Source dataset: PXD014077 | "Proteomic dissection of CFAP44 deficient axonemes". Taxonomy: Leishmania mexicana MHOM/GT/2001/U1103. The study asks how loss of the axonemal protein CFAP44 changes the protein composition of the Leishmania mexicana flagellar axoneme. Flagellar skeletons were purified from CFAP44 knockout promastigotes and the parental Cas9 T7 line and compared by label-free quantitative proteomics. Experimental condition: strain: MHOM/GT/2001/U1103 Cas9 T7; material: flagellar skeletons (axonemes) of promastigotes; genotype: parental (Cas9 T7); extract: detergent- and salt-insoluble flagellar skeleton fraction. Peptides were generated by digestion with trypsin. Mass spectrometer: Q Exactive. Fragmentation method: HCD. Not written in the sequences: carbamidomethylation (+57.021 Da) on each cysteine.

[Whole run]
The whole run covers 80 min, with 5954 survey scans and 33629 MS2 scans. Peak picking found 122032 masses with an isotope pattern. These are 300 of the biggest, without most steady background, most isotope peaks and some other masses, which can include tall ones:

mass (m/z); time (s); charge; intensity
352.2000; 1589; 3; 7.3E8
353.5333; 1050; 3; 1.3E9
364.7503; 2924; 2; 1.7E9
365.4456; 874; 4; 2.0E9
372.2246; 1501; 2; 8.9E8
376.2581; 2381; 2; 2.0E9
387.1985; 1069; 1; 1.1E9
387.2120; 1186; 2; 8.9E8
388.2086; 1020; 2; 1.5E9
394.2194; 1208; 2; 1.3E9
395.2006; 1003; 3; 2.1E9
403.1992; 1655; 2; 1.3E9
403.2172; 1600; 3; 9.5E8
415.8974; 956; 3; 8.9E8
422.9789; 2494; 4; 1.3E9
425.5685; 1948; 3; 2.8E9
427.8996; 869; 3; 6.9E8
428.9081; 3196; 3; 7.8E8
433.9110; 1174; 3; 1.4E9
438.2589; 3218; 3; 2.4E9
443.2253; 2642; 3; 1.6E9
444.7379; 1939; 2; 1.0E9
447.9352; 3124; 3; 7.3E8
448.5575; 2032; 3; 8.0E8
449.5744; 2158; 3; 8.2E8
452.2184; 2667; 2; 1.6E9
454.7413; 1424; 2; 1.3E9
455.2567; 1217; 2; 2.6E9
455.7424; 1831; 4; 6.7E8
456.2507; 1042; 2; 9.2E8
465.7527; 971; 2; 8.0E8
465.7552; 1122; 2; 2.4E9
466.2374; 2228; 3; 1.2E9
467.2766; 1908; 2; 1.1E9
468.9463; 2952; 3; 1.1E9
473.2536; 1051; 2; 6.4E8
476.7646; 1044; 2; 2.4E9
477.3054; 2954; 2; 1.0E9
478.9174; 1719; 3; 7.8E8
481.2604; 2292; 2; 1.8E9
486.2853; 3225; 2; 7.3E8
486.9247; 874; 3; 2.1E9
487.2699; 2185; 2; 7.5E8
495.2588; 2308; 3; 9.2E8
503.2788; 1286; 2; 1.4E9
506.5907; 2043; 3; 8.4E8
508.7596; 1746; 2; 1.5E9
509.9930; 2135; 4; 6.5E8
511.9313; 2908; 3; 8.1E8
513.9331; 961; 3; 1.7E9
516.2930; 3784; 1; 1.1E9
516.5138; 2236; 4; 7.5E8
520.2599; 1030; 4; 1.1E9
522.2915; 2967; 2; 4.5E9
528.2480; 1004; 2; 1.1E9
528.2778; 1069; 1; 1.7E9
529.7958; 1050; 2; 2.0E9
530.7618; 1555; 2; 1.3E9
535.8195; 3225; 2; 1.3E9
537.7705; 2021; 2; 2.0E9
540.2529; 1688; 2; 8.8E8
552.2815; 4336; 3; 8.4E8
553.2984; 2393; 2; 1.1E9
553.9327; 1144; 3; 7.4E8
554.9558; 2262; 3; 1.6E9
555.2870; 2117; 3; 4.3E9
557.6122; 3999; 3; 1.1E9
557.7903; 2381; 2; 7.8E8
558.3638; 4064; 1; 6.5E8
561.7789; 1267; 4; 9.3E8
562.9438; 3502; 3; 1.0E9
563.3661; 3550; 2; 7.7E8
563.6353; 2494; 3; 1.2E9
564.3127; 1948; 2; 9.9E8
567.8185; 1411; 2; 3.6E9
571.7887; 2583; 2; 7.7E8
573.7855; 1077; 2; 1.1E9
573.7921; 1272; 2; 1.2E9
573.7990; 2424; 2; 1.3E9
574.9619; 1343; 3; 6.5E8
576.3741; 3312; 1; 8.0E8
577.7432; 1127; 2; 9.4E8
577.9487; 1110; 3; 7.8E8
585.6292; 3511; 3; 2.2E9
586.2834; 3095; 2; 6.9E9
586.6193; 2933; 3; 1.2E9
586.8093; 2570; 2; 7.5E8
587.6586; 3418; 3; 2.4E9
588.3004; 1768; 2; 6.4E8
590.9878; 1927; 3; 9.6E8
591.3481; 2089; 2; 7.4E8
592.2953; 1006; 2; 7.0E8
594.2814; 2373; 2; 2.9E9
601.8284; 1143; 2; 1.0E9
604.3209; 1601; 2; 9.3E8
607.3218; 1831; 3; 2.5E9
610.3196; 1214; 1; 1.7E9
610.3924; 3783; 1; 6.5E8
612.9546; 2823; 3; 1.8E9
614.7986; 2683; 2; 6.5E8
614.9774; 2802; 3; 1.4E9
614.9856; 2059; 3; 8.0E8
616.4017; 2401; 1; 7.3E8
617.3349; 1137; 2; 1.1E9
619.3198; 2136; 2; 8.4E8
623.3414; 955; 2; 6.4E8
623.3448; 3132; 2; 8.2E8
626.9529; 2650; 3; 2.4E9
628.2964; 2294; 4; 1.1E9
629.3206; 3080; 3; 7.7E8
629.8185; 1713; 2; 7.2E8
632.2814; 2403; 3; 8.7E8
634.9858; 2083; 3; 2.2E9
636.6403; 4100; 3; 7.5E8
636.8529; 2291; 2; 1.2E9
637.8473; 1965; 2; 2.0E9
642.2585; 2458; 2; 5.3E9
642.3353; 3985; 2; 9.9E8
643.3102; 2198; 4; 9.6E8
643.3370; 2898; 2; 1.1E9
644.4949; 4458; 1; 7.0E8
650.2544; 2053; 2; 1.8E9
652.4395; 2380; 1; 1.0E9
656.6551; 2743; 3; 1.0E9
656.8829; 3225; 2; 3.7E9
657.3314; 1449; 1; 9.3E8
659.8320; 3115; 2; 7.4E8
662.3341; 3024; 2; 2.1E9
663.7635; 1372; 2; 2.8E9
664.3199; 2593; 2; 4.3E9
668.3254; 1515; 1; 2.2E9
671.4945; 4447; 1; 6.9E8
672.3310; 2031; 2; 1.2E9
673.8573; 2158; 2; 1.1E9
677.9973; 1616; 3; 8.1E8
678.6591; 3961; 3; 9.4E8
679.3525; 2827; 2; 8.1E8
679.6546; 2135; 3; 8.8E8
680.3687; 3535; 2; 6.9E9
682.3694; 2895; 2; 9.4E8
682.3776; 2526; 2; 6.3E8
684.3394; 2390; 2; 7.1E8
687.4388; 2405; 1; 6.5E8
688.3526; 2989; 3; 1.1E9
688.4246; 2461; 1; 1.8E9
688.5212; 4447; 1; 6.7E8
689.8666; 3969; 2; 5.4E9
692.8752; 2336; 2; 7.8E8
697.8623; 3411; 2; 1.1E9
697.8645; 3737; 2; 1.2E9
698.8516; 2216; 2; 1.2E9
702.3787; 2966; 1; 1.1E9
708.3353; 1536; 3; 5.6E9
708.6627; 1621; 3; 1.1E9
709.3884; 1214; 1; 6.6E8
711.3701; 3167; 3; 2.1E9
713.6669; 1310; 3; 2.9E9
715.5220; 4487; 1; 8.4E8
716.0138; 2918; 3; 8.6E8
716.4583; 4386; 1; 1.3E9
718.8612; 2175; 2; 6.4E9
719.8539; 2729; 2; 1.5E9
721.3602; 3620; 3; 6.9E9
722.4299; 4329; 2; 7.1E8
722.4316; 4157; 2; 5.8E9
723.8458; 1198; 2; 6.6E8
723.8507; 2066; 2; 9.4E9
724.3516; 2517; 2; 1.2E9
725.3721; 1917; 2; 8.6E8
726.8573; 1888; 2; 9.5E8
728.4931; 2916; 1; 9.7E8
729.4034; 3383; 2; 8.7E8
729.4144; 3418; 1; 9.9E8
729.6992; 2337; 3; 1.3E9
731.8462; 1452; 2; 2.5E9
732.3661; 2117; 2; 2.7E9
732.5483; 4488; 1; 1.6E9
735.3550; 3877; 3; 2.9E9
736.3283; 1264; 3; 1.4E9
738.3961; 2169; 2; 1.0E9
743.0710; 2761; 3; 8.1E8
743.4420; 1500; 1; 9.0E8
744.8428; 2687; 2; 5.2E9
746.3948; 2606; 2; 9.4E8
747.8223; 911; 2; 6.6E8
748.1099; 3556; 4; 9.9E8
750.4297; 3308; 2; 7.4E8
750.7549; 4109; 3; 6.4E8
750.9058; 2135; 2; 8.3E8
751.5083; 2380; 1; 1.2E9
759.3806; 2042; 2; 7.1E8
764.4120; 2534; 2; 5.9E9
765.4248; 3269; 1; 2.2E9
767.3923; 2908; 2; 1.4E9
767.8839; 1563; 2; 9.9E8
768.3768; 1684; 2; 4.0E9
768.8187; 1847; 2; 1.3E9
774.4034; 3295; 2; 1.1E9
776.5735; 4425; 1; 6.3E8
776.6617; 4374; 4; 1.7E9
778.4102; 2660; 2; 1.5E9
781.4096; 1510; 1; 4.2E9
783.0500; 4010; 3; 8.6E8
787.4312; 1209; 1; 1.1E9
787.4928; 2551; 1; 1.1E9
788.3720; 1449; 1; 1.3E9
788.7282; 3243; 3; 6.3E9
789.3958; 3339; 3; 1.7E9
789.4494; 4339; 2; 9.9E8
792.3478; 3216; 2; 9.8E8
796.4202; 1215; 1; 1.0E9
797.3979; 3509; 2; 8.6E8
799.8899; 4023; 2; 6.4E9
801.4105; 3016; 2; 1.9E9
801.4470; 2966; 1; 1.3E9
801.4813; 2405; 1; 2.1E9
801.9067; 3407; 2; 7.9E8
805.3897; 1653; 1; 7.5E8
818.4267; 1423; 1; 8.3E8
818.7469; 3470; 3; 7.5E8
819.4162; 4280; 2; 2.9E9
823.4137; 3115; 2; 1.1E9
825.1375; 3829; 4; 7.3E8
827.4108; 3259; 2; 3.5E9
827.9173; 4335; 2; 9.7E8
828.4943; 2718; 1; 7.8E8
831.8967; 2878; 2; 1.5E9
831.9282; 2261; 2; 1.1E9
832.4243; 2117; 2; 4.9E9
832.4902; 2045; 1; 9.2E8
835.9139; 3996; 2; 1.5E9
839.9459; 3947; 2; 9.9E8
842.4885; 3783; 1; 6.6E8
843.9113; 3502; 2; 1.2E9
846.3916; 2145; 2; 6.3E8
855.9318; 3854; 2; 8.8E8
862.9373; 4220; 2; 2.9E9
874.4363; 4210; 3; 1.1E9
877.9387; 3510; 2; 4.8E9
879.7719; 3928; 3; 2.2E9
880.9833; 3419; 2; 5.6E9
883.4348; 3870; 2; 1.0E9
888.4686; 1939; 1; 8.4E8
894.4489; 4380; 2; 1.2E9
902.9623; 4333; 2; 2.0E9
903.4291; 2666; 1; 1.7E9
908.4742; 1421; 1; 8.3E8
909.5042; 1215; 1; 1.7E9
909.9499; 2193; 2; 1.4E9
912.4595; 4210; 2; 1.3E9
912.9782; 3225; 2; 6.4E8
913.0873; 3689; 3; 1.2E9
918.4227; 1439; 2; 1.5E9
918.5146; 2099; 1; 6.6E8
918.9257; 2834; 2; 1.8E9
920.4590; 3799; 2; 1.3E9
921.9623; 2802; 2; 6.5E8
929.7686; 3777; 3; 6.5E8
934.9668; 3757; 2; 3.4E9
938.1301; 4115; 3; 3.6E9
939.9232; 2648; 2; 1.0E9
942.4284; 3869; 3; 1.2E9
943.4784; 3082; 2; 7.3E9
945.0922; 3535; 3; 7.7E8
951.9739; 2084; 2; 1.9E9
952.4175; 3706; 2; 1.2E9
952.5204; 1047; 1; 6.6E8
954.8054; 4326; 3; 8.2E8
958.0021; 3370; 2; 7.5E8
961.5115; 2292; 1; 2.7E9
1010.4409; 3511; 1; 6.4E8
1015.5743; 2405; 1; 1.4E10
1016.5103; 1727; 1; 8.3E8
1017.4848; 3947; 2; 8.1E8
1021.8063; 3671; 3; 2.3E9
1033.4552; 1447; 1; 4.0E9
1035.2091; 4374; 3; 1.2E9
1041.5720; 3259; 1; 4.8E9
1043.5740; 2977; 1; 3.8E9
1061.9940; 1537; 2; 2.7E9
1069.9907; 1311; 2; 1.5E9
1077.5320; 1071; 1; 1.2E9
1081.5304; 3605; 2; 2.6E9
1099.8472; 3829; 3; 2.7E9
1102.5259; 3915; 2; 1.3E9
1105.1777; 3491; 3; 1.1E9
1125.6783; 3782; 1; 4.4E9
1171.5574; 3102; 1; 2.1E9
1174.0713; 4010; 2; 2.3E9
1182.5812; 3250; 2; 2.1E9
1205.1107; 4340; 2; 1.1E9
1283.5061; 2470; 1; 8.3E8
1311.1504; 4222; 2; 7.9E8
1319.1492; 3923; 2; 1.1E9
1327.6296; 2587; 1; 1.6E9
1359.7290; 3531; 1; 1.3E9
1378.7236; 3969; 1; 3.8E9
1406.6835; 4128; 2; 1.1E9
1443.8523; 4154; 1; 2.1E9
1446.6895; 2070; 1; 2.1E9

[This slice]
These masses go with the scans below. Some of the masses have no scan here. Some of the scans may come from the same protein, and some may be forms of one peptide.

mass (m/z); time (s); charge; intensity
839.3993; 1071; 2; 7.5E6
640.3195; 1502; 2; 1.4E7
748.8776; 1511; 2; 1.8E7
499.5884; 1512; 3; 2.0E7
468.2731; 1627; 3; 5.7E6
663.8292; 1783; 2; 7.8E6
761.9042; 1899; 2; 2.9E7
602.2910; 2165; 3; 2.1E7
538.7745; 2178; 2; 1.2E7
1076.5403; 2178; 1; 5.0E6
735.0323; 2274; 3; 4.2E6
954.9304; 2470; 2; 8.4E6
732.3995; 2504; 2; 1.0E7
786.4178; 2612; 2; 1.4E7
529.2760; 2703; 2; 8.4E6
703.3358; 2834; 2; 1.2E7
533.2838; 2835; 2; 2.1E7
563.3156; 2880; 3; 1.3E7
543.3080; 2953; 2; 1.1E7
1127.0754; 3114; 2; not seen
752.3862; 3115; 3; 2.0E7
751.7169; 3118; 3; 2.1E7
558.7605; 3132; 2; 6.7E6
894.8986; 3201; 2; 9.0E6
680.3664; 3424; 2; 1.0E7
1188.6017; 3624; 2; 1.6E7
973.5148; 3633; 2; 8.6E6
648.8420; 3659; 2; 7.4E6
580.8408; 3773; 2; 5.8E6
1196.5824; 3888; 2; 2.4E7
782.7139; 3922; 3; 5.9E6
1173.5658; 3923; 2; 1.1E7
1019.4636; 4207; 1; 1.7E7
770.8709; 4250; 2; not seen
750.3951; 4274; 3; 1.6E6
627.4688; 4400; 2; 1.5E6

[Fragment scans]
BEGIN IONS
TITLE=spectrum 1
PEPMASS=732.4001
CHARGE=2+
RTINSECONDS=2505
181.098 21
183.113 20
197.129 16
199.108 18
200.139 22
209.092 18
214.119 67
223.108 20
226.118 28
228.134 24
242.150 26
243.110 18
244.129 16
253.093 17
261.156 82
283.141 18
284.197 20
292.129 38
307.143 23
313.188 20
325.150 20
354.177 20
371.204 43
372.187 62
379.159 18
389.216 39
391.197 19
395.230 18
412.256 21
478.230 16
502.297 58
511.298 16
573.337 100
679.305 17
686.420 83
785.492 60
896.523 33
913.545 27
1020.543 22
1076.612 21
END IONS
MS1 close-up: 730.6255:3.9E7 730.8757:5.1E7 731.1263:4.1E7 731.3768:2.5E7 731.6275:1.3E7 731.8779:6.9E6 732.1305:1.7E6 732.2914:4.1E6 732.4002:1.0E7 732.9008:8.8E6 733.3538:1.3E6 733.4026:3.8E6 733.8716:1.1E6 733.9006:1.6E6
Top candidate: VGGSSYQVIALQNK, very strong
Annotated peaks: 200.139 = QV-CO internal; 214.119 = b3; 228.134 = QV internal; 242.150 = LQ internal; 243.110 = QN internal; 244.129 = y2-NH3; 261.156 = y2; 283.141 = b4-H2O; 284.197 = VIA internal; 292.129 = YQ internal; 313.188 = ALQ internal; 371.204 = y3-H2O; 372.187 = y3-NH3; 379.159 = SYQ internal; 389.216 = y3; 391.197 = YQV internal; 412.256 = QVIA internal; 478.230 = SYQV internal; 502.297 = y4; 573.337 = y5; 679.305 = b7; 686.420 = y6; 785.492 = y7; 896.523 = y8-NH3; 913.545 = y8; 1076.612 = y9

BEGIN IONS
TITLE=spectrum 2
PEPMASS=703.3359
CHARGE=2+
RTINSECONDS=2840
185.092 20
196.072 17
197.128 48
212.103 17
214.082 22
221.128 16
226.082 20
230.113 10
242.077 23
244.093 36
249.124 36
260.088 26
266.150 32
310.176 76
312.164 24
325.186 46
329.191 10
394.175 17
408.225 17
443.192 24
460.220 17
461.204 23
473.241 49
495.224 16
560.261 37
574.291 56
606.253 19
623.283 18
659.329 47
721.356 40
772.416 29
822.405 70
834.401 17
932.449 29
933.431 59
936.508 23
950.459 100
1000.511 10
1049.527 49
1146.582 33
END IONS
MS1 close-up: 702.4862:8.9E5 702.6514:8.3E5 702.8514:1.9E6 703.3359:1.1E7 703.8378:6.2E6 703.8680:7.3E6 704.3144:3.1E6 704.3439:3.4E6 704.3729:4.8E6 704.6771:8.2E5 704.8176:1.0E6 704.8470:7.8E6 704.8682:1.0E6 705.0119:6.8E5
Top candidate: DGSPVQTFTYYK, very strong
Annotated peaks: 185.092 = SP internal; 197.128 = PV internal; 212.103 = QT-H2O internal; 221.128 = TF-CO internal; 230.113 = QT internal; 242.077 = b3-H2O; 249.124 = TF internal; 260.088 = b3; 310.176 = y2; 325.186 = PVQ internal; 473.241 = y3; 574.291 = y4; 721.356 = y5; 822.405 = y6; 932.449 = y7-H2O; 933.431 = b9; 950.459 = y7; 1049.527 = y8; 1146.582 = y9

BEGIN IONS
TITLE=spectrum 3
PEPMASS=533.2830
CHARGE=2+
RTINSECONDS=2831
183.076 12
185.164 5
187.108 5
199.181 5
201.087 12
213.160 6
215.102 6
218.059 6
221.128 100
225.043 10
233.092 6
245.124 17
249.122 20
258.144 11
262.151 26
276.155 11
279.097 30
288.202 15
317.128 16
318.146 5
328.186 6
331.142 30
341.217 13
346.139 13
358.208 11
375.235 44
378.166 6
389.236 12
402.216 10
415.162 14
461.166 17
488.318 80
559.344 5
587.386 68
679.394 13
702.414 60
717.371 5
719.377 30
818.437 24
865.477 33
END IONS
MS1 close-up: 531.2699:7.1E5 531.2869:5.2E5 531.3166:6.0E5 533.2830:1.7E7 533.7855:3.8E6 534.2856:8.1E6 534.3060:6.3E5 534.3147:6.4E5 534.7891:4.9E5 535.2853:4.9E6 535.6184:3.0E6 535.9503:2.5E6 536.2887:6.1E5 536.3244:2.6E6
Top candidate: EAYDVLLSR, very strong
Annotated peaks: 183.076 = b2-H2O; 185.164 = VL-CO internal; 187.108 = DV-CO internal; 201.087 = b2; 213.160 = VL internal; 215.102 = DV internal; 245.124 = y2-NH3; 262.151 = y2; 279.097 = YD internal; 328.186 = DVL internal; 346.139 = b3-H2O; 358.208 = y3-NH3; 375.235 = y3; 378.166 = YDV internal; 461.166 = b4-H2O; 488.318 = y4; 587.386 = y5; 702.414 = y6; 865.477 = y7

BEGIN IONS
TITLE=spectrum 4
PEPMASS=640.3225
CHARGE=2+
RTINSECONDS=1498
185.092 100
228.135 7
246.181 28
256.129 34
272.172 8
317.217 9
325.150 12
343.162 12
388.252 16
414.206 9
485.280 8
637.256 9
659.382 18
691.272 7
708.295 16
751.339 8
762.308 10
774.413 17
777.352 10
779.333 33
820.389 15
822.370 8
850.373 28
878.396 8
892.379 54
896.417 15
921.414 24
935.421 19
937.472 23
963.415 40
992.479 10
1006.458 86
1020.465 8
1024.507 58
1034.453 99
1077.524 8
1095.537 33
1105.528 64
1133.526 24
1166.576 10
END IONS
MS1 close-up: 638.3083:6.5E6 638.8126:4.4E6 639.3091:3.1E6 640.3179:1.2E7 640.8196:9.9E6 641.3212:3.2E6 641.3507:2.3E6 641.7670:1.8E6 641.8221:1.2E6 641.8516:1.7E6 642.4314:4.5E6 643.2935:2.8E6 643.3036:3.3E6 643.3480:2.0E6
Top candidate: [+42.0106]-AAASYDRDAAVK, strong
Annotated peaks: 185.092 = b2; 228.135 = a3; 246.181 = y2; 256.129 = b3; 317.217 = y3; 325.150 = b4-H2O; 343.162 = b4; 388.252 = y4; 414.206 = RDAA internal; 659.382 = y6; 774.413 = y7; 777.352 = b7; 892.379 = b8; 935.421 = a9; 937.472 = y8; 963.415 = b9; 1006.458 = a10; 1024.507 = y9; 1034.453 = b10; 1077.524 = y10-H2O; 1095.537 = y10; 1105.528 = a11; 1133.526 = b11; 1166.576 = y11

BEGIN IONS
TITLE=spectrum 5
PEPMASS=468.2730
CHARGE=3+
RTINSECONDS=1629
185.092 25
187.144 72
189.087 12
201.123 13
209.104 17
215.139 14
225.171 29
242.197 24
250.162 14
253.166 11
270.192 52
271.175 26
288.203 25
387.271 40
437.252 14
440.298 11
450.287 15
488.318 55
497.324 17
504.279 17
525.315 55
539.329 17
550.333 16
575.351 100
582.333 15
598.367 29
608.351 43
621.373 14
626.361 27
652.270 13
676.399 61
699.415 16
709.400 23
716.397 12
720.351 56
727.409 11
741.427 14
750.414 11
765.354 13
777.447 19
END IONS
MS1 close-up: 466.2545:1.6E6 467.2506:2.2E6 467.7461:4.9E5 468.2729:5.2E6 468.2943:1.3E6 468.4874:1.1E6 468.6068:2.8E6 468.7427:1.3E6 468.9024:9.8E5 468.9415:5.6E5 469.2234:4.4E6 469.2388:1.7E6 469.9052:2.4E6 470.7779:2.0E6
Top candidate: RIPTGTTTSTVIR, very strong
Annotated peaks: 189.087 = TS internal; 201.123 = TV internal; 242.197 = a2; 253.166 = b2-NH3; 270.192 = b2; 271.175 = y2-NH3; 288.203 = y2; 387.271 = y3; 450.287 = b4-H2O; 488.318 = y4; 525.315 = b5; 575.351 = y5; 598.367 = a6; 608.351 = b6-H2O; 626.361 = b6; 676.399 = y6; 699.415 = a7; 709.400 = b7-H2O; 727.409 = b7; 777.447 = y7

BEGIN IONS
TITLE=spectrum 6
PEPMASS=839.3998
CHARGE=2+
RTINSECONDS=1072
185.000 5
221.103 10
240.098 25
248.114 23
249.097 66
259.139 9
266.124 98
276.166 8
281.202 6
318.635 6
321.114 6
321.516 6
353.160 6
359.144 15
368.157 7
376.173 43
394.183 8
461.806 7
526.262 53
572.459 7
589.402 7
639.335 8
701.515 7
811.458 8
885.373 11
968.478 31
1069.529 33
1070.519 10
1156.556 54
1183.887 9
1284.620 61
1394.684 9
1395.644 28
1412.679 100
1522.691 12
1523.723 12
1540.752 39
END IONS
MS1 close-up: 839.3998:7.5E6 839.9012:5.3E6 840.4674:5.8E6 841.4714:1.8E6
Top candidate: HQQQSTSNQISYTR, very strong
Annotated peaks: 248.114 = b2-H2O; 249.097 = b2-NH3; 259.139 = y2-NH3; 266.124 = b2; 276.166 = y2; 376.173 = b3-H2O; 394.183 = b3; 526.262 = y4; 968.478 = y8; 1069.529 = y9; 1156.556 = y10; 1284.620 = y11; 1395.644 = y12-NH3; 1412.679 = y12; 1523.723 = y13-NH3; 1540.752 = y13

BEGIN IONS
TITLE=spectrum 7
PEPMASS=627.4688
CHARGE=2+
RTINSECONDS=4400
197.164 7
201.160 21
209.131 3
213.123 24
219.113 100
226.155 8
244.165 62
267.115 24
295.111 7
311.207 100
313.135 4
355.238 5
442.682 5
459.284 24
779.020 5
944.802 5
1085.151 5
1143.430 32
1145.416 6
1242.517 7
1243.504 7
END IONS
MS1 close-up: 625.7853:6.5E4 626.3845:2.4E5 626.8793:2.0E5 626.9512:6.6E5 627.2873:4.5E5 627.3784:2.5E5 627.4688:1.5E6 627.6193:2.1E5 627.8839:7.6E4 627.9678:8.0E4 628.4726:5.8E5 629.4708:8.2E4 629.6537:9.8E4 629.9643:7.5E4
Top candidate: no reliable match

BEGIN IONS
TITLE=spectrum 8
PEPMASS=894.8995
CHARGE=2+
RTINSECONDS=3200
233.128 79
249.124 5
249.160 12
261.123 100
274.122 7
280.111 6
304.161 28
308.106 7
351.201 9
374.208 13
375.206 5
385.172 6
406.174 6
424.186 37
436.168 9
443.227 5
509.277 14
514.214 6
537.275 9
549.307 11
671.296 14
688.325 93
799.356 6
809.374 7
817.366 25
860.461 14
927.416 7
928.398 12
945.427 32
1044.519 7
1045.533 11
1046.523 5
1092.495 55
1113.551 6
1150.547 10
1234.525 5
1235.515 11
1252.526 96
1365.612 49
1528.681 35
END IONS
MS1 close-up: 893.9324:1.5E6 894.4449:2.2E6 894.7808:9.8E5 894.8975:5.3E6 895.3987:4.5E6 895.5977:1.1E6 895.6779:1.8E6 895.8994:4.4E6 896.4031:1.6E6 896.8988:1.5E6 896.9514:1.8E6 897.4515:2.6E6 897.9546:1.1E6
Top candidate: YPYICFQEPSAEER, very strong
Annotated peaks: 233.128 = a2; 261.123 = b2; 274.122 = IC internal; 280.111 = CF-CO internal; 304.161 = y2; 308.106 = CF internal; 374.208 = PYI internal; 385.172 = EPSA internal; 406.174 = b3-H2O; 424.186 = b3; 436.168 = CFQ internal; 509.277 = a4; 514.214 = PSAEE internal; 537.275 = b4; 671.296 = y6-NH3; 688.325 = y6; 799.356 = y7-H2O; 817.366 = y7; 927.416 = y8-H2O; 928.398 = y8-NH3; 945.427 = y8; 1092.495 = y9; 1234.525 = y10-H2O; 1252.526 = y10; 1365.612 = y11; 1528.681 = y12

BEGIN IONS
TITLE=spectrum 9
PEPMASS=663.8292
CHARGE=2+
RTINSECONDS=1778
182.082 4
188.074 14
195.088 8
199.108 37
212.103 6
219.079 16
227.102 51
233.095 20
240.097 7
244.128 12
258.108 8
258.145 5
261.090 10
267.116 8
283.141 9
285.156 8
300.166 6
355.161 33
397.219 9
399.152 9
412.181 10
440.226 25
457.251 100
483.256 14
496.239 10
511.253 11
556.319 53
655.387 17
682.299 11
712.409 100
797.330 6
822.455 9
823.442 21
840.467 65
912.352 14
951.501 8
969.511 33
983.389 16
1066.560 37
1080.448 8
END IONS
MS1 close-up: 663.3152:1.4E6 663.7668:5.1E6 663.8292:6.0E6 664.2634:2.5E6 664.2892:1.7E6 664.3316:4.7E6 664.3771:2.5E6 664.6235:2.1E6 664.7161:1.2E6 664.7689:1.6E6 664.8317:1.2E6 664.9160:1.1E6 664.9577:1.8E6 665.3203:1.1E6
Top candidate: MEPEQGVVPGGAR, very strong
Annotated peaks: 199.108 = EP-CO internal; 212.103 = PGG internal; 227.102 = EP internal; 233.095 = a2; 240.097 = EQ-H2O internal; 258.108 = EQ internal; 261.090 = b2; 283.141 = PGGA internal; 285.156 = QGV internal; 355.161 = PEQ internal; 412.181 = PEQG internal; 440.226 = y5-NH3; 457.251 = y5; 511.253 = PEQGV internal; 556.319 = y6; 655.387 = y7; 712.409 = y8; 823.442 = y9-NH3; 840.467 = y9; 951.501 = y10-H2O; 969.511 = y10; 1066.560 = y11
Probably mixed in: DMPADDGEGYEK/2 at m/z 663.76, with 496.239 = y4; 682.299 = y6; 797.330 = y7; 912.352 = y8; 983.389 = y9; 1080.448 = y10

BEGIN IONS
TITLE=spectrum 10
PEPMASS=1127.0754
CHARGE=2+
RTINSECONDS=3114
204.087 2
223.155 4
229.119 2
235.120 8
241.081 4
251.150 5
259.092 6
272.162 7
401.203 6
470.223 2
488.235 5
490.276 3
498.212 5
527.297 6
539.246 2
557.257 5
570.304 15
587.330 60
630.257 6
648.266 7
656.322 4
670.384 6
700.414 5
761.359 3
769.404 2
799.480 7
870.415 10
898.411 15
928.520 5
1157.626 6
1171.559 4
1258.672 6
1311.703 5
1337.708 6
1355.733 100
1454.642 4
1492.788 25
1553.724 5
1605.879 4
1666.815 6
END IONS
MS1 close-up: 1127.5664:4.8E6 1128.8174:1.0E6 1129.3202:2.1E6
Top candidate: TAVESCIHPTTQEVIPPAFR, very strong
Annotated peaks: 223.155 = IH-CO internal; 229.119 = VE internal; 235.120 = HP internal; 251.150 = IH internal; 272.162 = b3; 401.203 = b4; 470.223 = b5-H2O; 488.235 = b5; 490.276 = y4; 498.212 = SCIH internal; 557.257 = PTTQE internal; 570.304 = y5-NH3; 587.330 = y5; 630.257 = b6-H2O; 648.266 = b6; 656.322 = PTTQEV internal; 700.414 = y6; 761.359 = b7; 799.480 = y7; 870.415 = a8; 898.411 = b8; 928.520 = y8; 1157.626 = y10; 1258.672 = y11; 1337.708 = y12-H2O; 1355.733 = y12; 1454.642 = b13; 1492.788 = y13; 1553.724 = b14; 1605.879 = y14; 1666.815 = b15

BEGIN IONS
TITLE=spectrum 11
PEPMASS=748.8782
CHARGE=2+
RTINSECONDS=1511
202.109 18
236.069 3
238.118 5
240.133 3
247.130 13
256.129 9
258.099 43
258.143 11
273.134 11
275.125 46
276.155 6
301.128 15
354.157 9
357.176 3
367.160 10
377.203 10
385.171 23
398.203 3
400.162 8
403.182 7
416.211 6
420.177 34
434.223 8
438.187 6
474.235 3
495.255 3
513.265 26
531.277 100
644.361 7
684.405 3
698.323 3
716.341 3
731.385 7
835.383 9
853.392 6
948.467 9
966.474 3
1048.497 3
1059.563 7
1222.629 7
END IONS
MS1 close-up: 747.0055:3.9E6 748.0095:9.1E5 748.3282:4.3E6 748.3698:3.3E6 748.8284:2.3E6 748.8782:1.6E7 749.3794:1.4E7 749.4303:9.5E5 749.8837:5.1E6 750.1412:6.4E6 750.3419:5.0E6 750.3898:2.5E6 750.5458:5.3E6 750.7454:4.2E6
Top candidate: HHYAGTVSIPGTEK, very strong
Annotated peaks: 238.118 = PGT-H2O internal; 247.130 = a2; 256.129 = PGT internal; 258.143 = y2-H2O; 273.134 = HY-CO internal; 275.125 = b2; 276.155 = y2; 301.128 = HY internal; 377.203 = y3; 385.171 = PGTE internal; 416.211 = y4-H2O; 420.177 = b3-H2O; 434.223 = y4; 438.187 = b3; 513.265 = y5-H2O; 531.277 = y5; 644.361 = y6; 731.385 = y7; 835.383 = b8-H2O; 853.392 = b8; 948.467 = b9-H2O; 966.474 = b9; 1059.563 = y11; 1222.629 = y12

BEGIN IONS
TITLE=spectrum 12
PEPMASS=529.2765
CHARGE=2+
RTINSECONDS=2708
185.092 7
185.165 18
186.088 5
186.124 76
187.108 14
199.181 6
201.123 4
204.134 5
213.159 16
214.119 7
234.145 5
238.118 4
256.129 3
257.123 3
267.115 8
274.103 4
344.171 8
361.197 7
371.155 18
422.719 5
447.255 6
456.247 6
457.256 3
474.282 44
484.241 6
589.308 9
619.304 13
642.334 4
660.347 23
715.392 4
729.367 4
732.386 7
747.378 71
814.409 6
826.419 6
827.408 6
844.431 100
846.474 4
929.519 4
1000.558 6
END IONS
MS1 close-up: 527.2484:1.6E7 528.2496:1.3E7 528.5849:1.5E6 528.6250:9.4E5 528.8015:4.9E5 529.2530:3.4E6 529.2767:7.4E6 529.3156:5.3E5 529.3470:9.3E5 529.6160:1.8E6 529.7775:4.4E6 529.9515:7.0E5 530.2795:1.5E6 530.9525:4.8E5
Top candidate: NVPSADLWR, very strong
Annotated peaks: 185.092 = PS internal; 186.124 = a2; 214.119 = b2; 238.118 = PSA-H2O internal; 256.129 = PSA internal; 274.103 = SAD internal; 344.171 = y2-NH3; 361.197 = y2; 371.155 = PSAD internal; 422.719 = y7++; 457.256 = y3-NH3; 474.282 = y3; 484.241 = PSADL internal; 589.308 = y4; 642.334 = y5-H2O; 660.347 = y5; 729.367 = y6-H2O; 747.378 = y6; 826.419 = y7-H2O; 827.408 = y7-NH3; 844.431 = y7

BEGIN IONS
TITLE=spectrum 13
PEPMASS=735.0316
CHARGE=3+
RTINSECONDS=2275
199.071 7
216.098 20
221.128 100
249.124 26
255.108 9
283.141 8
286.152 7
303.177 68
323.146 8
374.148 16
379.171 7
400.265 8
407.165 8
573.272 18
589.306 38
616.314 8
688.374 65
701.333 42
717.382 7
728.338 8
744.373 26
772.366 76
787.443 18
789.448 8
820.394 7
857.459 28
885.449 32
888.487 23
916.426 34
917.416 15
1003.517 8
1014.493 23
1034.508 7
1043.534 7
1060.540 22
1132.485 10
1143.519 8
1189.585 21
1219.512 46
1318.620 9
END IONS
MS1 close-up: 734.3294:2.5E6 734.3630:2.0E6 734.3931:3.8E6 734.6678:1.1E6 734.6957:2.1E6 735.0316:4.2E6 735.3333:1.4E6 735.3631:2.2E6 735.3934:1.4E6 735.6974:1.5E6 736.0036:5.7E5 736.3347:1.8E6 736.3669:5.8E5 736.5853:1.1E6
Top candidate: RSNSGAAGALEEGDTVVNNSVR, very strong
Annotated peaks: 216.098 = SGA internal; 286.152 = y5-H2O++; 573.272 = b6; 589.306 = y5; 688.374 = y6; 701.333 = b8; 744.373 = a9; 772.366 = b9; 787.443 = y7; 857.459 = a10; 885.449 = b10; 888.487 = y8; 1003.517 = y9; 1014.493 = b11; 1060.540 = y10; 1143.519 = b12; 1189.585 = y11; 1318.620 = y12

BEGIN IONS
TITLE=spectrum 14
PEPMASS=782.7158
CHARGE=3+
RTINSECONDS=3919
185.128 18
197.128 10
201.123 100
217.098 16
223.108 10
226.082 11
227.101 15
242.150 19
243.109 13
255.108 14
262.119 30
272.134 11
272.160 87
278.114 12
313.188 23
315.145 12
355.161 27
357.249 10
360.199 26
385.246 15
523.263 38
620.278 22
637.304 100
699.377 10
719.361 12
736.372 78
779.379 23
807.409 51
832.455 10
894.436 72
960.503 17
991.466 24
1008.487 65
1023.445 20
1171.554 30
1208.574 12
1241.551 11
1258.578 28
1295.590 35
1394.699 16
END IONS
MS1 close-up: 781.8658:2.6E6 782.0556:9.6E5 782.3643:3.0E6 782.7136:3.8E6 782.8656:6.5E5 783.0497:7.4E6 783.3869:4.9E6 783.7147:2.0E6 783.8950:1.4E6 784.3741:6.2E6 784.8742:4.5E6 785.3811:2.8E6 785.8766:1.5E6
Top candidate: TVAIQWFNQSYNSAVNYANR, very strong
Annotated peaks: 185.128 = AI internal; 201.123 = b2; 242.150 = IQ internal; 243.109 = NQ internal; 262.119 = FN internal; 272.134 = y2-NH3; 272.160 = b3; 278.114 = YN internal; 313.188 = AIQ internal; 315.145 = QW internal; 357.249 = a4; 360.199 = y3; 385.246 = b4; 523.263 = y4; 620.278 = y5-NH3; 637.304 = y5; 699.377 = b6; 736.372 = y6; 807.409 = y7; 894.436 = y8; 960.503 = b8; 991.466 = y9-NH3; 1008.487 = y9; 1171.554 = y10; 1241.551 = y11-NH3; 1258.578 = y11

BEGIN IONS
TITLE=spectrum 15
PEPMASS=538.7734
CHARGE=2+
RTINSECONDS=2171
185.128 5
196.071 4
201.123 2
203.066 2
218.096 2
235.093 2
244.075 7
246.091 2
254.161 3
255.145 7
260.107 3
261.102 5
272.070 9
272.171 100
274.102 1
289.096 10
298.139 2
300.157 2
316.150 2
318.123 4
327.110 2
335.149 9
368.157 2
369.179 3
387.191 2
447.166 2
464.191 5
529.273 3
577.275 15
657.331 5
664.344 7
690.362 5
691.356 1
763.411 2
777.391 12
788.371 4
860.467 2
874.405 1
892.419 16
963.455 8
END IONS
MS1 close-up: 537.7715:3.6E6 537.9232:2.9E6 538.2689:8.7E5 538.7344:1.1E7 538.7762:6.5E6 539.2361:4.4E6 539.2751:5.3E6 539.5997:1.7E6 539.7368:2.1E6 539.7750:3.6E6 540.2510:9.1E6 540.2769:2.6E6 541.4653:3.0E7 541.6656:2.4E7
Top candidate: LADSIIECR, very strong
Annotated peaks: 185.128 = b2; 274.102 = ADS internal; 298.139 = DSI-H2O internal; 300.157 = b3; 316.150 = DSI internal; 318.123 = y2-NH3; 335.149 = y2; 369.179 = b4-H2O; 387.191 = b4; 447.166 = y3-NH3; 464.191 = y3; 577.275 = y4; 690.362 = y5; 777.391 = y6; 874.405 = y7-H2O; 892.419 = y7; 963.455 = y8

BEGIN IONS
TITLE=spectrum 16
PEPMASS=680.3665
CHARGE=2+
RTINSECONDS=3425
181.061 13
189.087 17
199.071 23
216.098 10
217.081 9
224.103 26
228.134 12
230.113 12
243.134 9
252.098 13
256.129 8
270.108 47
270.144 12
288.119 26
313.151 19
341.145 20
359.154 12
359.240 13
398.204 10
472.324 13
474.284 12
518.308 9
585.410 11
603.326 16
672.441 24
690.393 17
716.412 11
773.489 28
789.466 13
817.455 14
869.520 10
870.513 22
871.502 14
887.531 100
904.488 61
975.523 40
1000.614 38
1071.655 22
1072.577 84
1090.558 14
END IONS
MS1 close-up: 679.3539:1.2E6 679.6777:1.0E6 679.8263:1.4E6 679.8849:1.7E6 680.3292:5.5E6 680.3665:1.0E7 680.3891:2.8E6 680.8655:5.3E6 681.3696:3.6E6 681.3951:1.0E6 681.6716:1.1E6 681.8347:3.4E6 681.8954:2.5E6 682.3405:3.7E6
Top candidate: STVPASTLEIWR, very strong
Annotated peaks: 189.087 = b2; 256.129 = PAS internal; 270.144 = b3-H2O; 474.284 = y3; 603.326 = y4; 716.412 = y5; 817.455 = y6; 904.488 = y7; 975.523 = y8; 1072.577 = y9
Probably mixed in: ESAAINTSLLALR/2 at m/z 679.89, with 217.081 = b2; 288.119 = b3; 359.154 = b4; 359.240 = y3; 472.324 = y4; 585.410 = y5; 672.441 = y6; 773.489 = y7; 887.531 = y8; 1000.614 = y9; 1071.655 = y10

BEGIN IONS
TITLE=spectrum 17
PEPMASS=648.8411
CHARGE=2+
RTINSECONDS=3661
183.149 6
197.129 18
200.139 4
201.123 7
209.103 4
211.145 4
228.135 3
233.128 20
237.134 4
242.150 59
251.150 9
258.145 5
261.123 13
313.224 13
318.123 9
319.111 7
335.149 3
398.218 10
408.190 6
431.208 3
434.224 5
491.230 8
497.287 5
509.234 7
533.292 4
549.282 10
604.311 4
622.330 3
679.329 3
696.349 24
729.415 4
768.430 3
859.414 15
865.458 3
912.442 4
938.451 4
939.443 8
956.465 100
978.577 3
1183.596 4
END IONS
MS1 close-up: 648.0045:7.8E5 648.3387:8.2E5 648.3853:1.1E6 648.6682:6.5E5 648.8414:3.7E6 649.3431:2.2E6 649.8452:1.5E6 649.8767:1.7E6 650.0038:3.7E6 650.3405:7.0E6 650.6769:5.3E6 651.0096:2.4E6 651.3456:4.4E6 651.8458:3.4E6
Top candidate: LGAVPYFTLCR, very strong
Annotated peaks: 197.129 = VP internal; 228.135 = GAV internal; 233.128 = PY-CO internal; 242.150 = b3; 261.123 = PY internal; 318.123 = y2-NH3; 335.149 = y2; 408.190 = PYF internal; 431.208 = y3-NH3; 549.282 = y4; 679.329 = y5-NH3; 696.349 = y5; 859.414 = y6; 938.451 = y7-H2O; 939.443 = y7-NH3; 956.465 = y7; 1183.596 = y10

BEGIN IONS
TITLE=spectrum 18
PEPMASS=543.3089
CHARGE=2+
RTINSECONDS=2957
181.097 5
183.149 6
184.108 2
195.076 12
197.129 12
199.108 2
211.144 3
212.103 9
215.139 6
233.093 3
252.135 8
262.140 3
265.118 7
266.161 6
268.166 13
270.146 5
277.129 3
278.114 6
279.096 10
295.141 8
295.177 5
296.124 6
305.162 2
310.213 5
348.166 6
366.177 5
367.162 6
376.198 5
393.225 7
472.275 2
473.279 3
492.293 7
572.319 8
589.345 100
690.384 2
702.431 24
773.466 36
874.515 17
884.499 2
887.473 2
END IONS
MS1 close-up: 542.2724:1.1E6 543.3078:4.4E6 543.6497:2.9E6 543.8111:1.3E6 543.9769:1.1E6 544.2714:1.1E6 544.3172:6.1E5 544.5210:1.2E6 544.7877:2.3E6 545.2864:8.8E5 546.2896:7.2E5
Top candidate: NPTALPVAFR, very strong
Annotated peaks: 181.097 = PT-H2O internal; 183.149 = LP-CO internal; 184.108 = a2; 195.076 = b2-NH3; 197.129 = PV internal; 199.108 = PT internal; 211.144 = LP internal; 212.103 = b2; 252.135 = PTA-H2O internal; 268.166 = PVA internal; 270.146 = PTA internal; 295.141 = b3-H2O; 295.177 = y5++; 296.124 = b3-NH3; 305.162 = y2-NH3; 310.213 = LPV internal; 366.177 = b4-H2O; 367.162 = b4-NH3; 376.198 = y3-NH3; 393.225 = y3; 492.293 = y4; 572.319 = y5-NH3; 589.345 = y5; 702.431 = y6; 773.466 = y7; 874.515 = y8

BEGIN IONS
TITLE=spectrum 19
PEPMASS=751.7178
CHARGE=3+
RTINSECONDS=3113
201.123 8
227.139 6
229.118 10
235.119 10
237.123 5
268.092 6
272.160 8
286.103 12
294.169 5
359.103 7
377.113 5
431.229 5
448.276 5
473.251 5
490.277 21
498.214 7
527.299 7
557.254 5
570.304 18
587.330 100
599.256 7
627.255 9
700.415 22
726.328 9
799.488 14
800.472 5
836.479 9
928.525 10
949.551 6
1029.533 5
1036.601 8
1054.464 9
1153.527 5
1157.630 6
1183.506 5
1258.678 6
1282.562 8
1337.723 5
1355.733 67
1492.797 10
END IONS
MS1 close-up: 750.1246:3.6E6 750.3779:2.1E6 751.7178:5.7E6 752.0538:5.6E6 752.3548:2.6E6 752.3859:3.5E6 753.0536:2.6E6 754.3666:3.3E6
The same neutral mass as scan 10, at another charge and at about the same time. The peaks in common include scan 10's y5, y6, y7, y8, y10, y11, y12 and y13.
Top candidate: TAVESCIHPTTQEVIPPAFR, very strong
Annotated peaks: 201.123 = VE-CO internal; 229.118 = VE internal; 235.119 = HP internal; 272.160 = b3; 294.169 = y5++; 359.103 = ESC-H2O internal; 377.113 = ESC internal; 473.251 = y4-NH3; 490.277 = y4; 498.214 = SCIH internal; 557.254 = PTTQE internal; 570.304 = y5-NH3; 587.330 = y5; 700.415 = y6; 799.488 = y7; 928.525 = y8; 1157.630 = y10; 1258.678 = y11; 1337.723 = y12-H2O; 1355.733 = y12; 1492.797 = y13

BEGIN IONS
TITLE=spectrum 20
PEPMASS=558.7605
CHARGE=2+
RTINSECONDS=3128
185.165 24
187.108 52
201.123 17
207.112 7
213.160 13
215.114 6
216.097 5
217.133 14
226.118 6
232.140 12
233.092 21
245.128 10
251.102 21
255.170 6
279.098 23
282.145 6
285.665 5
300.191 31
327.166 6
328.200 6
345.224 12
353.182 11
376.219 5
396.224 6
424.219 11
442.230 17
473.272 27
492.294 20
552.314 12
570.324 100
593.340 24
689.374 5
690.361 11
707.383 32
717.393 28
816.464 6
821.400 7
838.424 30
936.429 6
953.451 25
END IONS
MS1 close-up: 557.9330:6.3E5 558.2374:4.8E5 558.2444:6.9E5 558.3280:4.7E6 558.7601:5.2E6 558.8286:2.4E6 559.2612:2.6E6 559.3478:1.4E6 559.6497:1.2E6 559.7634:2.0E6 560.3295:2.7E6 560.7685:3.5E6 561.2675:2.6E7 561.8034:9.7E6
Top candidate: YDMNTFLGR, very strong
Annotated peaks: 215.114 = y2-NH3; 232.140 = y2; 251.102 = a2; 279.098 = b2; 328.200 = y3-NH3; 345.224 = y3; 492.294 = y4; 593.340 = y5; 689.374 = y6-H2O; 690.361 = y6-NH3; 707.383 = y6; 821.400 = y7-NH3; 838.424 = y7; 936.429 = y8-NH3; 953.451 = y8

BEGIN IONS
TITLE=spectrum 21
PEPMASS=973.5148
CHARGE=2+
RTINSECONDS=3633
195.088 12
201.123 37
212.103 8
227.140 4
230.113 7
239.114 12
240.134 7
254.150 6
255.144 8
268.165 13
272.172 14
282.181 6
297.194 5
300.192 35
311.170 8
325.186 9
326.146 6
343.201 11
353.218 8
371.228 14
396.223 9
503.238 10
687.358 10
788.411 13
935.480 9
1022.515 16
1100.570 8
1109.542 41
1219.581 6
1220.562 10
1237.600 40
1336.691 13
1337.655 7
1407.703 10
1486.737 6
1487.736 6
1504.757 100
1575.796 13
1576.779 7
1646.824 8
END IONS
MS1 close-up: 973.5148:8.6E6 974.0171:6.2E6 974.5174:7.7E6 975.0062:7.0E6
Top candidate: SLVAAPAVQSSFTALCAPR, very strong
Annotated peaks: 201.123 = b2; 240.134 = AAP internal; 255.144 = y2-NH3; 268.165 = PAV internal; 272.172 = y2; 282.181 = b3-H2O; 300.192 = b3; 311.170 = AAPA internal; 353.218 = b4-H2O; 371.228 = b4; 396.223 = PAVQ internal; 503.238 = y4; 687.358 = y6; 788.411 = y7; 935.480 = y8; 1022.515 = y9; 1109.542 = y10; 1219.581 = y11-H2O; 1220.562 = y11-NH3; 1237.600 = y11; 1407.703 = y13; 1486.737 = y14-H2O; 1487.736 = y14-NH3; 1504.757 = y14; 1575.796 = y15; 1646.824 = y16

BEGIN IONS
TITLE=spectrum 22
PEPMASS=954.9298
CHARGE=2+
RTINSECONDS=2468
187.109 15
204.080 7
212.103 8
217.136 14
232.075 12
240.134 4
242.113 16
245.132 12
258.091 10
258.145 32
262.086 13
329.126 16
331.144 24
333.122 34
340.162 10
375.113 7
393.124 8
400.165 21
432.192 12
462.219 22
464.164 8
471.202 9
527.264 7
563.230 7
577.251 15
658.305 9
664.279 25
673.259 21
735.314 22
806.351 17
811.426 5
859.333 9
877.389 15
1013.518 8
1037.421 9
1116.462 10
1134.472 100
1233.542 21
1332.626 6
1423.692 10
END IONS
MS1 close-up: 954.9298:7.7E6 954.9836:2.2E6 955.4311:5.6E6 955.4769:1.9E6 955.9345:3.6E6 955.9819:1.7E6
Top candidate: LMTCAVVPCAAASDGEEK, very strong
Annotated peaks: 204.080 = CA-CO internal; 217.136 = a2; 232.075 = CA internal; 245.132 = b2; 258.091 = PC internal; 258.145 = y2-H2O; 262.086 = TC internal; 329.126 = PCA internal; 331.144 = CAV internal; 333.122 = TCA internal; 375.113 = MTC-H2O internal; 393.124 = MTC internal; 400.165 = PCAA internal; 432.192 = TCAV internal; 462.219 = y4; 464.164 = MTCA internal; 471.202 = PCAAA internal; 577.251 = b5; 658.305 = b6-H2O; 664.279 = y6; 735.314 = y7; 806.351 = y8; 877.389 = y9; 1037.421 = y10; 1116.462 = y11-H2O; 1134.472 = y11; 1233.542 = y12

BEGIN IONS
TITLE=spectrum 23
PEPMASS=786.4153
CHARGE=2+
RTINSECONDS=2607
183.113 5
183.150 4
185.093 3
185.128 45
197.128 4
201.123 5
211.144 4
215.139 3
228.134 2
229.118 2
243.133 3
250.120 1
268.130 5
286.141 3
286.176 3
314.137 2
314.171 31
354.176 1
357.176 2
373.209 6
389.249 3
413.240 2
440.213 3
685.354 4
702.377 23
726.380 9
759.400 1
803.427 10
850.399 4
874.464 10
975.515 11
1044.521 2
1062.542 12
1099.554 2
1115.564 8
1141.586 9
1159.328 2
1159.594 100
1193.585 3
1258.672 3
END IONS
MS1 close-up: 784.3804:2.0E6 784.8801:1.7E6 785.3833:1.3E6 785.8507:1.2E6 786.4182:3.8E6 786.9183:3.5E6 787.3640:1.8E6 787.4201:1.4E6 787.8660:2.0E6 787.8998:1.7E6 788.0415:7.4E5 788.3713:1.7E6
Top candidate: ALEVPSTATPSEITR, very strong
Annotated peaks: 185.093 = PS internal; 185.128 = b2; 197.128 = VP internal; 201.123 = EV-CO internal; 215.139 = IT internal; 229.118 = EV internal; 243.133 = LE internal; 268.130 = PST-H2O internal; 286.141 = PST internal; 286.176 = a3; 314.137 = PSE internal; 314.171 = b3; 357.176 = PSTA internal; 389.249 = y3; 413.240 = b4; 685.354 = y6-NH3; 702.377 = y6; 803.427 = y7; 874.464 = y8; 975.515 = y9; 1044.521 = y10-H2O; 1062.542 = y10; 1141.586 = y11-H2O; 1159.594 = y11; 1258.672 = y12

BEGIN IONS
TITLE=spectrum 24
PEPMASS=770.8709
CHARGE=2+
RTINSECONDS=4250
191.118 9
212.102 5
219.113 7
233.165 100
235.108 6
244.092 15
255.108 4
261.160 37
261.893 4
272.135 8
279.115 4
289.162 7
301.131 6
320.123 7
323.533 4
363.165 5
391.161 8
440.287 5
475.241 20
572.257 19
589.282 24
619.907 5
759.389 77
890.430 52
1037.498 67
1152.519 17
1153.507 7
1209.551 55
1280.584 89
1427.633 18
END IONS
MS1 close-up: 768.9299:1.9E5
Top candidate: IFAGDFMGINWNR, very strong
Annotated peaks: 191.118 = FA-CO internal; 219.113 = FA internal; 233.165 = a2; 244.092 = AGD internal; 261.160 = b2; 272.135 = y2-NH3; 279.115 = FM internal; 289.162 = y2; 301.131 = NW internal; 320.123 = GDF internal; 391.161 = FAGD internal; 475.241 = y3; 572.257 = y4-NH3; 589.282 = y4; 759.389 = y6; 890.430 = y7; 1037.498 = y8; 1152.519 = y9; 1209.551 = y10; 1280.584 = y11

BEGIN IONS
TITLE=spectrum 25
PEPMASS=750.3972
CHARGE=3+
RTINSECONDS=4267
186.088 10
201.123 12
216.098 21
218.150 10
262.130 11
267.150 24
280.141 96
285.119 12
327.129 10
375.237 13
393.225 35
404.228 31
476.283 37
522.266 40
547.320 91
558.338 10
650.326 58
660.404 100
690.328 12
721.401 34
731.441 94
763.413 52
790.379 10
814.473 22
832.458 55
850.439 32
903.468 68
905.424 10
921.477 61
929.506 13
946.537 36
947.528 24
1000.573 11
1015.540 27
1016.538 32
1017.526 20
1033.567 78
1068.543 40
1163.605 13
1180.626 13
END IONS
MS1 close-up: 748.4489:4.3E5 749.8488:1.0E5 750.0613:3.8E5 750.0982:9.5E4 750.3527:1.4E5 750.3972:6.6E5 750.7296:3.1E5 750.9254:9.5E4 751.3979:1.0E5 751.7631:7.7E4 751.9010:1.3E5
Top candidate: unidentified

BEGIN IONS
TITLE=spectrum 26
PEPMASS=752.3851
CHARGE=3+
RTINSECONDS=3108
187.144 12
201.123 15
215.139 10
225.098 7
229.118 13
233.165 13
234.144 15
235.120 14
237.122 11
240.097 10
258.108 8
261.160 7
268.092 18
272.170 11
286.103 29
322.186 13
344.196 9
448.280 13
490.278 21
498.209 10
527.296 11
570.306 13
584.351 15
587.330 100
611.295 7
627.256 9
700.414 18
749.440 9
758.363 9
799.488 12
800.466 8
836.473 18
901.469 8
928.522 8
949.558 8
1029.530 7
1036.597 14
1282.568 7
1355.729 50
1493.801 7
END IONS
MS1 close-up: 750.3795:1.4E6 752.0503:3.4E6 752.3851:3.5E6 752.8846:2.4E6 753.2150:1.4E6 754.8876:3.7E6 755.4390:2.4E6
Top candidate: TAVESCIHPTTQEVIPPAFR as its M+2 isotope, strong
Annotated peaks: 322.186 = y2; 490.278 = y4; 498.209 = SCIH internal; 570.306 = y5-NH3; 587.330 = y5; 700.414 = y6; 799.488 = y7; 928.522 = y8; 1355.729 = y12

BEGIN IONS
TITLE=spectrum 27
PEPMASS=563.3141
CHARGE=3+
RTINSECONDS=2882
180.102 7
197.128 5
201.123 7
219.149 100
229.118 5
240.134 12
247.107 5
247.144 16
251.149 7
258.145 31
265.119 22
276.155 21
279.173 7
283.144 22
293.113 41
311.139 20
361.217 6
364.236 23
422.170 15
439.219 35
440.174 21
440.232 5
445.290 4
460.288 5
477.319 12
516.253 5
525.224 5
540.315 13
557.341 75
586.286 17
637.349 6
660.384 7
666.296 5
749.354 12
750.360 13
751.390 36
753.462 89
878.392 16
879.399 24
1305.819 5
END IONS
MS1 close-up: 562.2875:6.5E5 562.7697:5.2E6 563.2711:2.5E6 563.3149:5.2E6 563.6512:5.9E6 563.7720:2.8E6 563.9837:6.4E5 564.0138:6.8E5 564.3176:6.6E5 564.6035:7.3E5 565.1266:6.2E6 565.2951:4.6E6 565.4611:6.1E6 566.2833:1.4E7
Top candidate: LIHLCNPSPVPVSVR, very strong
Annotated peaks: 279.173 = y5++; 361.217 = y3; 364.236 = b3; 460.288 = y4; 477.319 = b4; 525.224 = HLCN internal; 540.315 = y5-NH3; 557.341 = y5; 637.349 = b5; 751.390 = b6; 753.462 = y7

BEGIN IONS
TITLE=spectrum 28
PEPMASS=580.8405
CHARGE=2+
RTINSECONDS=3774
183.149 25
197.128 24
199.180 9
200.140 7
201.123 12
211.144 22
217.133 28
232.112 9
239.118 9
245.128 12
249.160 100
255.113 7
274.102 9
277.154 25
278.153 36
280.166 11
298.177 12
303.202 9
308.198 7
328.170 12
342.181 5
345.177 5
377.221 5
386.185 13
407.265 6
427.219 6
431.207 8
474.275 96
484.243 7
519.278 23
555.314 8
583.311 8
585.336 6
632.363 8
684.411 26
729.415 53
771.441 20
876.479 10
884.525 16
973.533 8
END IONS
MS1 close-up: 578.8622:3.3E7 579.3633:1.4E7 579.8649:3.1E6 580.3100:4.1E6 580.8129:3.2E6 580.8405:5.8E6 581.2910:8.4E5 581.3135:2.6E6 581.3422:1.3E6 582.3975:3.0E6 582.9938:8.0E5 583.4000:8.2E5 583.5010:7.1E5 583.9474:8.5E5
Top candidate: YILSPLPVMK, very strong
Annotated peaks: 183.149 = PL-CO internal; 197.128 = PV internal; 201.123 = LS internal; 211.144 = PL internal; 249.160 = a2; 277.154 = b2; 278.153 = y2; 280.166 = LSP-H2O internal; 298.177 = LSP internal; 308.198 = PLP internal; 328.170 = PVM internal; 377.221 = y3; 407.265 = PLPV internal; 474.275 = y4; 684.411 = y6; 771.441 = y7; 884.525 = y8
Probably mixed in: WPFPISEGVK/2 at m/z 580.31, with 303.202 = y3; 431.207 = b3; 519.278 = y5; 632.363 = y6; 729.415 = y7; 876.479 = y8; 973.533 = y9

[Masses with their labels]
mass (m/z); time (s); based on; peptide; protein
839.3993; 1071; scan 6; HQQQSTSNQISYTR; Abnormal spindle-like microcephaly-associated protein ASH domain-containing protein (E9AT66)
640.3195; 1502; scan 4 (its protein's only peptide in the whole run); [+42.0106]-AAASYDRDAAVK; Uncharacterized protein (E9ASH5) (rests on one peptide)
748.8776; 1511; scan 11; HHYAGTVSIPGTEK; Uncharacterized protein (E9B3E1)
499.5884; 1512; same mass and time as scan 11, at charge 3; HHYAGTVSIPGTEK; Uncharacterized protein (E9B3E1)
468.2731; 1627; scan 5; RIPTGTTTSTVIR; Sidoreflexin (E9AJE4)
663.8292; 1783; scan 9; MEPEQGVVPGGAR; Abnormal spindle-like microcephaly-associated protein ASH domain-containing protein (E9AT66)
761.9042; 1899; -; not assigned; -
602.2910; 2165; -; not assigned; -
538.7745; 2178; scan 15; LADSIIECR; Uncharacterized protein (E9AU67)
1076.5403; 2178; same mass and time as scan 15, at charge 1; LADSIIECR; Uncharacterized protein (E9AU67)
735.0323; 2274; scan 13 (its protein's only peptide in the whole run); RSNSGAAGALEEGDTVVNNSVR; Uncharacterized protein (E9B4C9) (rests on one peptide)
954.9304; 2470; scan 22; LMTCAVVPCAAASDGEEK; Abnormal spindle-like microcephaly-associated protein ASH domain-containing protein (E9AT66)
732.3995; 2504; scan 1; VGGSSYQVIALQNK; Abnormal spindle-like microcephaly-associated protein ASH domain-containing protein (E9AT66)
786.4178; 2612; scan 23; ALEVPSTATPSEITR; J domain-containing protein (E9B4H0)
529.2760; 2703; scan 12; NVPSADLWR; Sidoreflexin (E9AJE4)
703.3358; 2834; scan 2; DGSPVQTFTYYK; Sidoreflexin (E9AJE4)
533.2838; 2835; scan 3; EAYDVLLSR; J domain-containing protein (E9B4H0)
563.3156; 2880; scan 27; LIHLCNPSPVPVSVR; Abnormal spindle-like microcephaly-associated protein ASH domain-containing protein (E9AT66)
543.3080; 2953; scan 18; NPTALPVAFR; Abnormal spindle-like microcephaly-associated protein ASH domain-containing protein (E9AT66)
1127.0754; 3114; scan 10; TAVESCIHPTTQEVIPPAFR; Sidoreflexin (E9AJE4)
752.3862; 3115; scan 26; TAVESCIHPTTQEVIPPAFR as its M+2 isotope; Sidoreflexin (E9AJE4)
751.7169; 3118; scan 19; TAVESCIHPTTQEVIPPAFR; Sidoreflexin (E9AJE4)
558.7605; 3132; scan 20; YDMNTFLGR; Sidoreflexin (E9AJE4)
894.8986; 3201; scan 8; YPYICFQEPSAEER; Abnormal spindle-like microcephaly-associated protein ASH domain-containing protein (E9AT66)
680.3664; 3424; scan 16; STVPASTLEIWR; Abnormal spindle-like microcephaly-associated protein ASH domain-containing protein (E9AT66)
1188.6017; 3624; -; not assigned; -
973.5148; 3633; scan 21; SLVAAPAVQSSFTALCAPR; Abnormal spindle-like microcephaly-associated protein ASH domain-containing protein (E9AT66)
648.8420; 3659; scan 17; LGAVPYFTLCR; Abnormal spindle-like microcephaly-associated protein ASH domain-containing protein (E9AT66)
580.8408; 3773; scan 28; YILSPLPVMK; Uncharacterized protein (E9AU67)
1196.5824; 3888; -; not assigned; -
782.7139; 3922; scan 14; TVAIQWFNQSYNSAVNYANR; Sidoreflexin (E9AJE4)
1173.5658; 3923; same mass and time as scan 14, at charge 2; TVAIQWFNQSYNSAVNYANR; Sidoreflexin (E9AJE4)
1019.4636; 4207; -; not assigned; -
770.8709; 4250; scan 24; IFAGDFMGINWNR; Uncharacterized protein (E9B3E1)
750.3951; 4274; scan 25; not assigned; -
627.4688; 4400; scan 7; not assigned; -

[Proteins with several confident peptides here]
- Scans 1, 6, 8, 9, 16, 17, 18, 21, 22 and 27: 10 peptides of Abnormal spindle-like microcephaly-associated protein ASH domain-containing protein (LMXM_36_2880, E9AT66). These scans cover residues 229-242, 262-276, 524-535, 706-719, 728-741, 907-916, 929-941, 1386-1396, 1460-1477 and 1584-1602 of its 1661 residues.
- Scans 2, 5, 10, 12, 14, 19, 20 and 26: 6 peptides of Sidoreflexin (LMXM_01_0570, E9AJE4). These scans cover residues 13-21, 58-66, 69-88, 115-134, 168-180 and 313-324 of its 326 residues.
- Scans 3 and 23: 2 peptides of J domain-containing protein (LMXM_33_0040, E9B4H0). These scans cover residues 99-113 and 143-151 of its 679 residues.
- Scans 11 and 24: 2 peptides of Uncharacterized protein (LMXM_31_3610, E9B3E1). These scans cover residues 12-24 and 129-142 of its 147 residues.
- Scans 15 and 28: 2 peptides of Uncharacterized protein (LMXM_36_6330, E9AU67). These scans cover residues 61-69 and 232-241 of its 278 residues.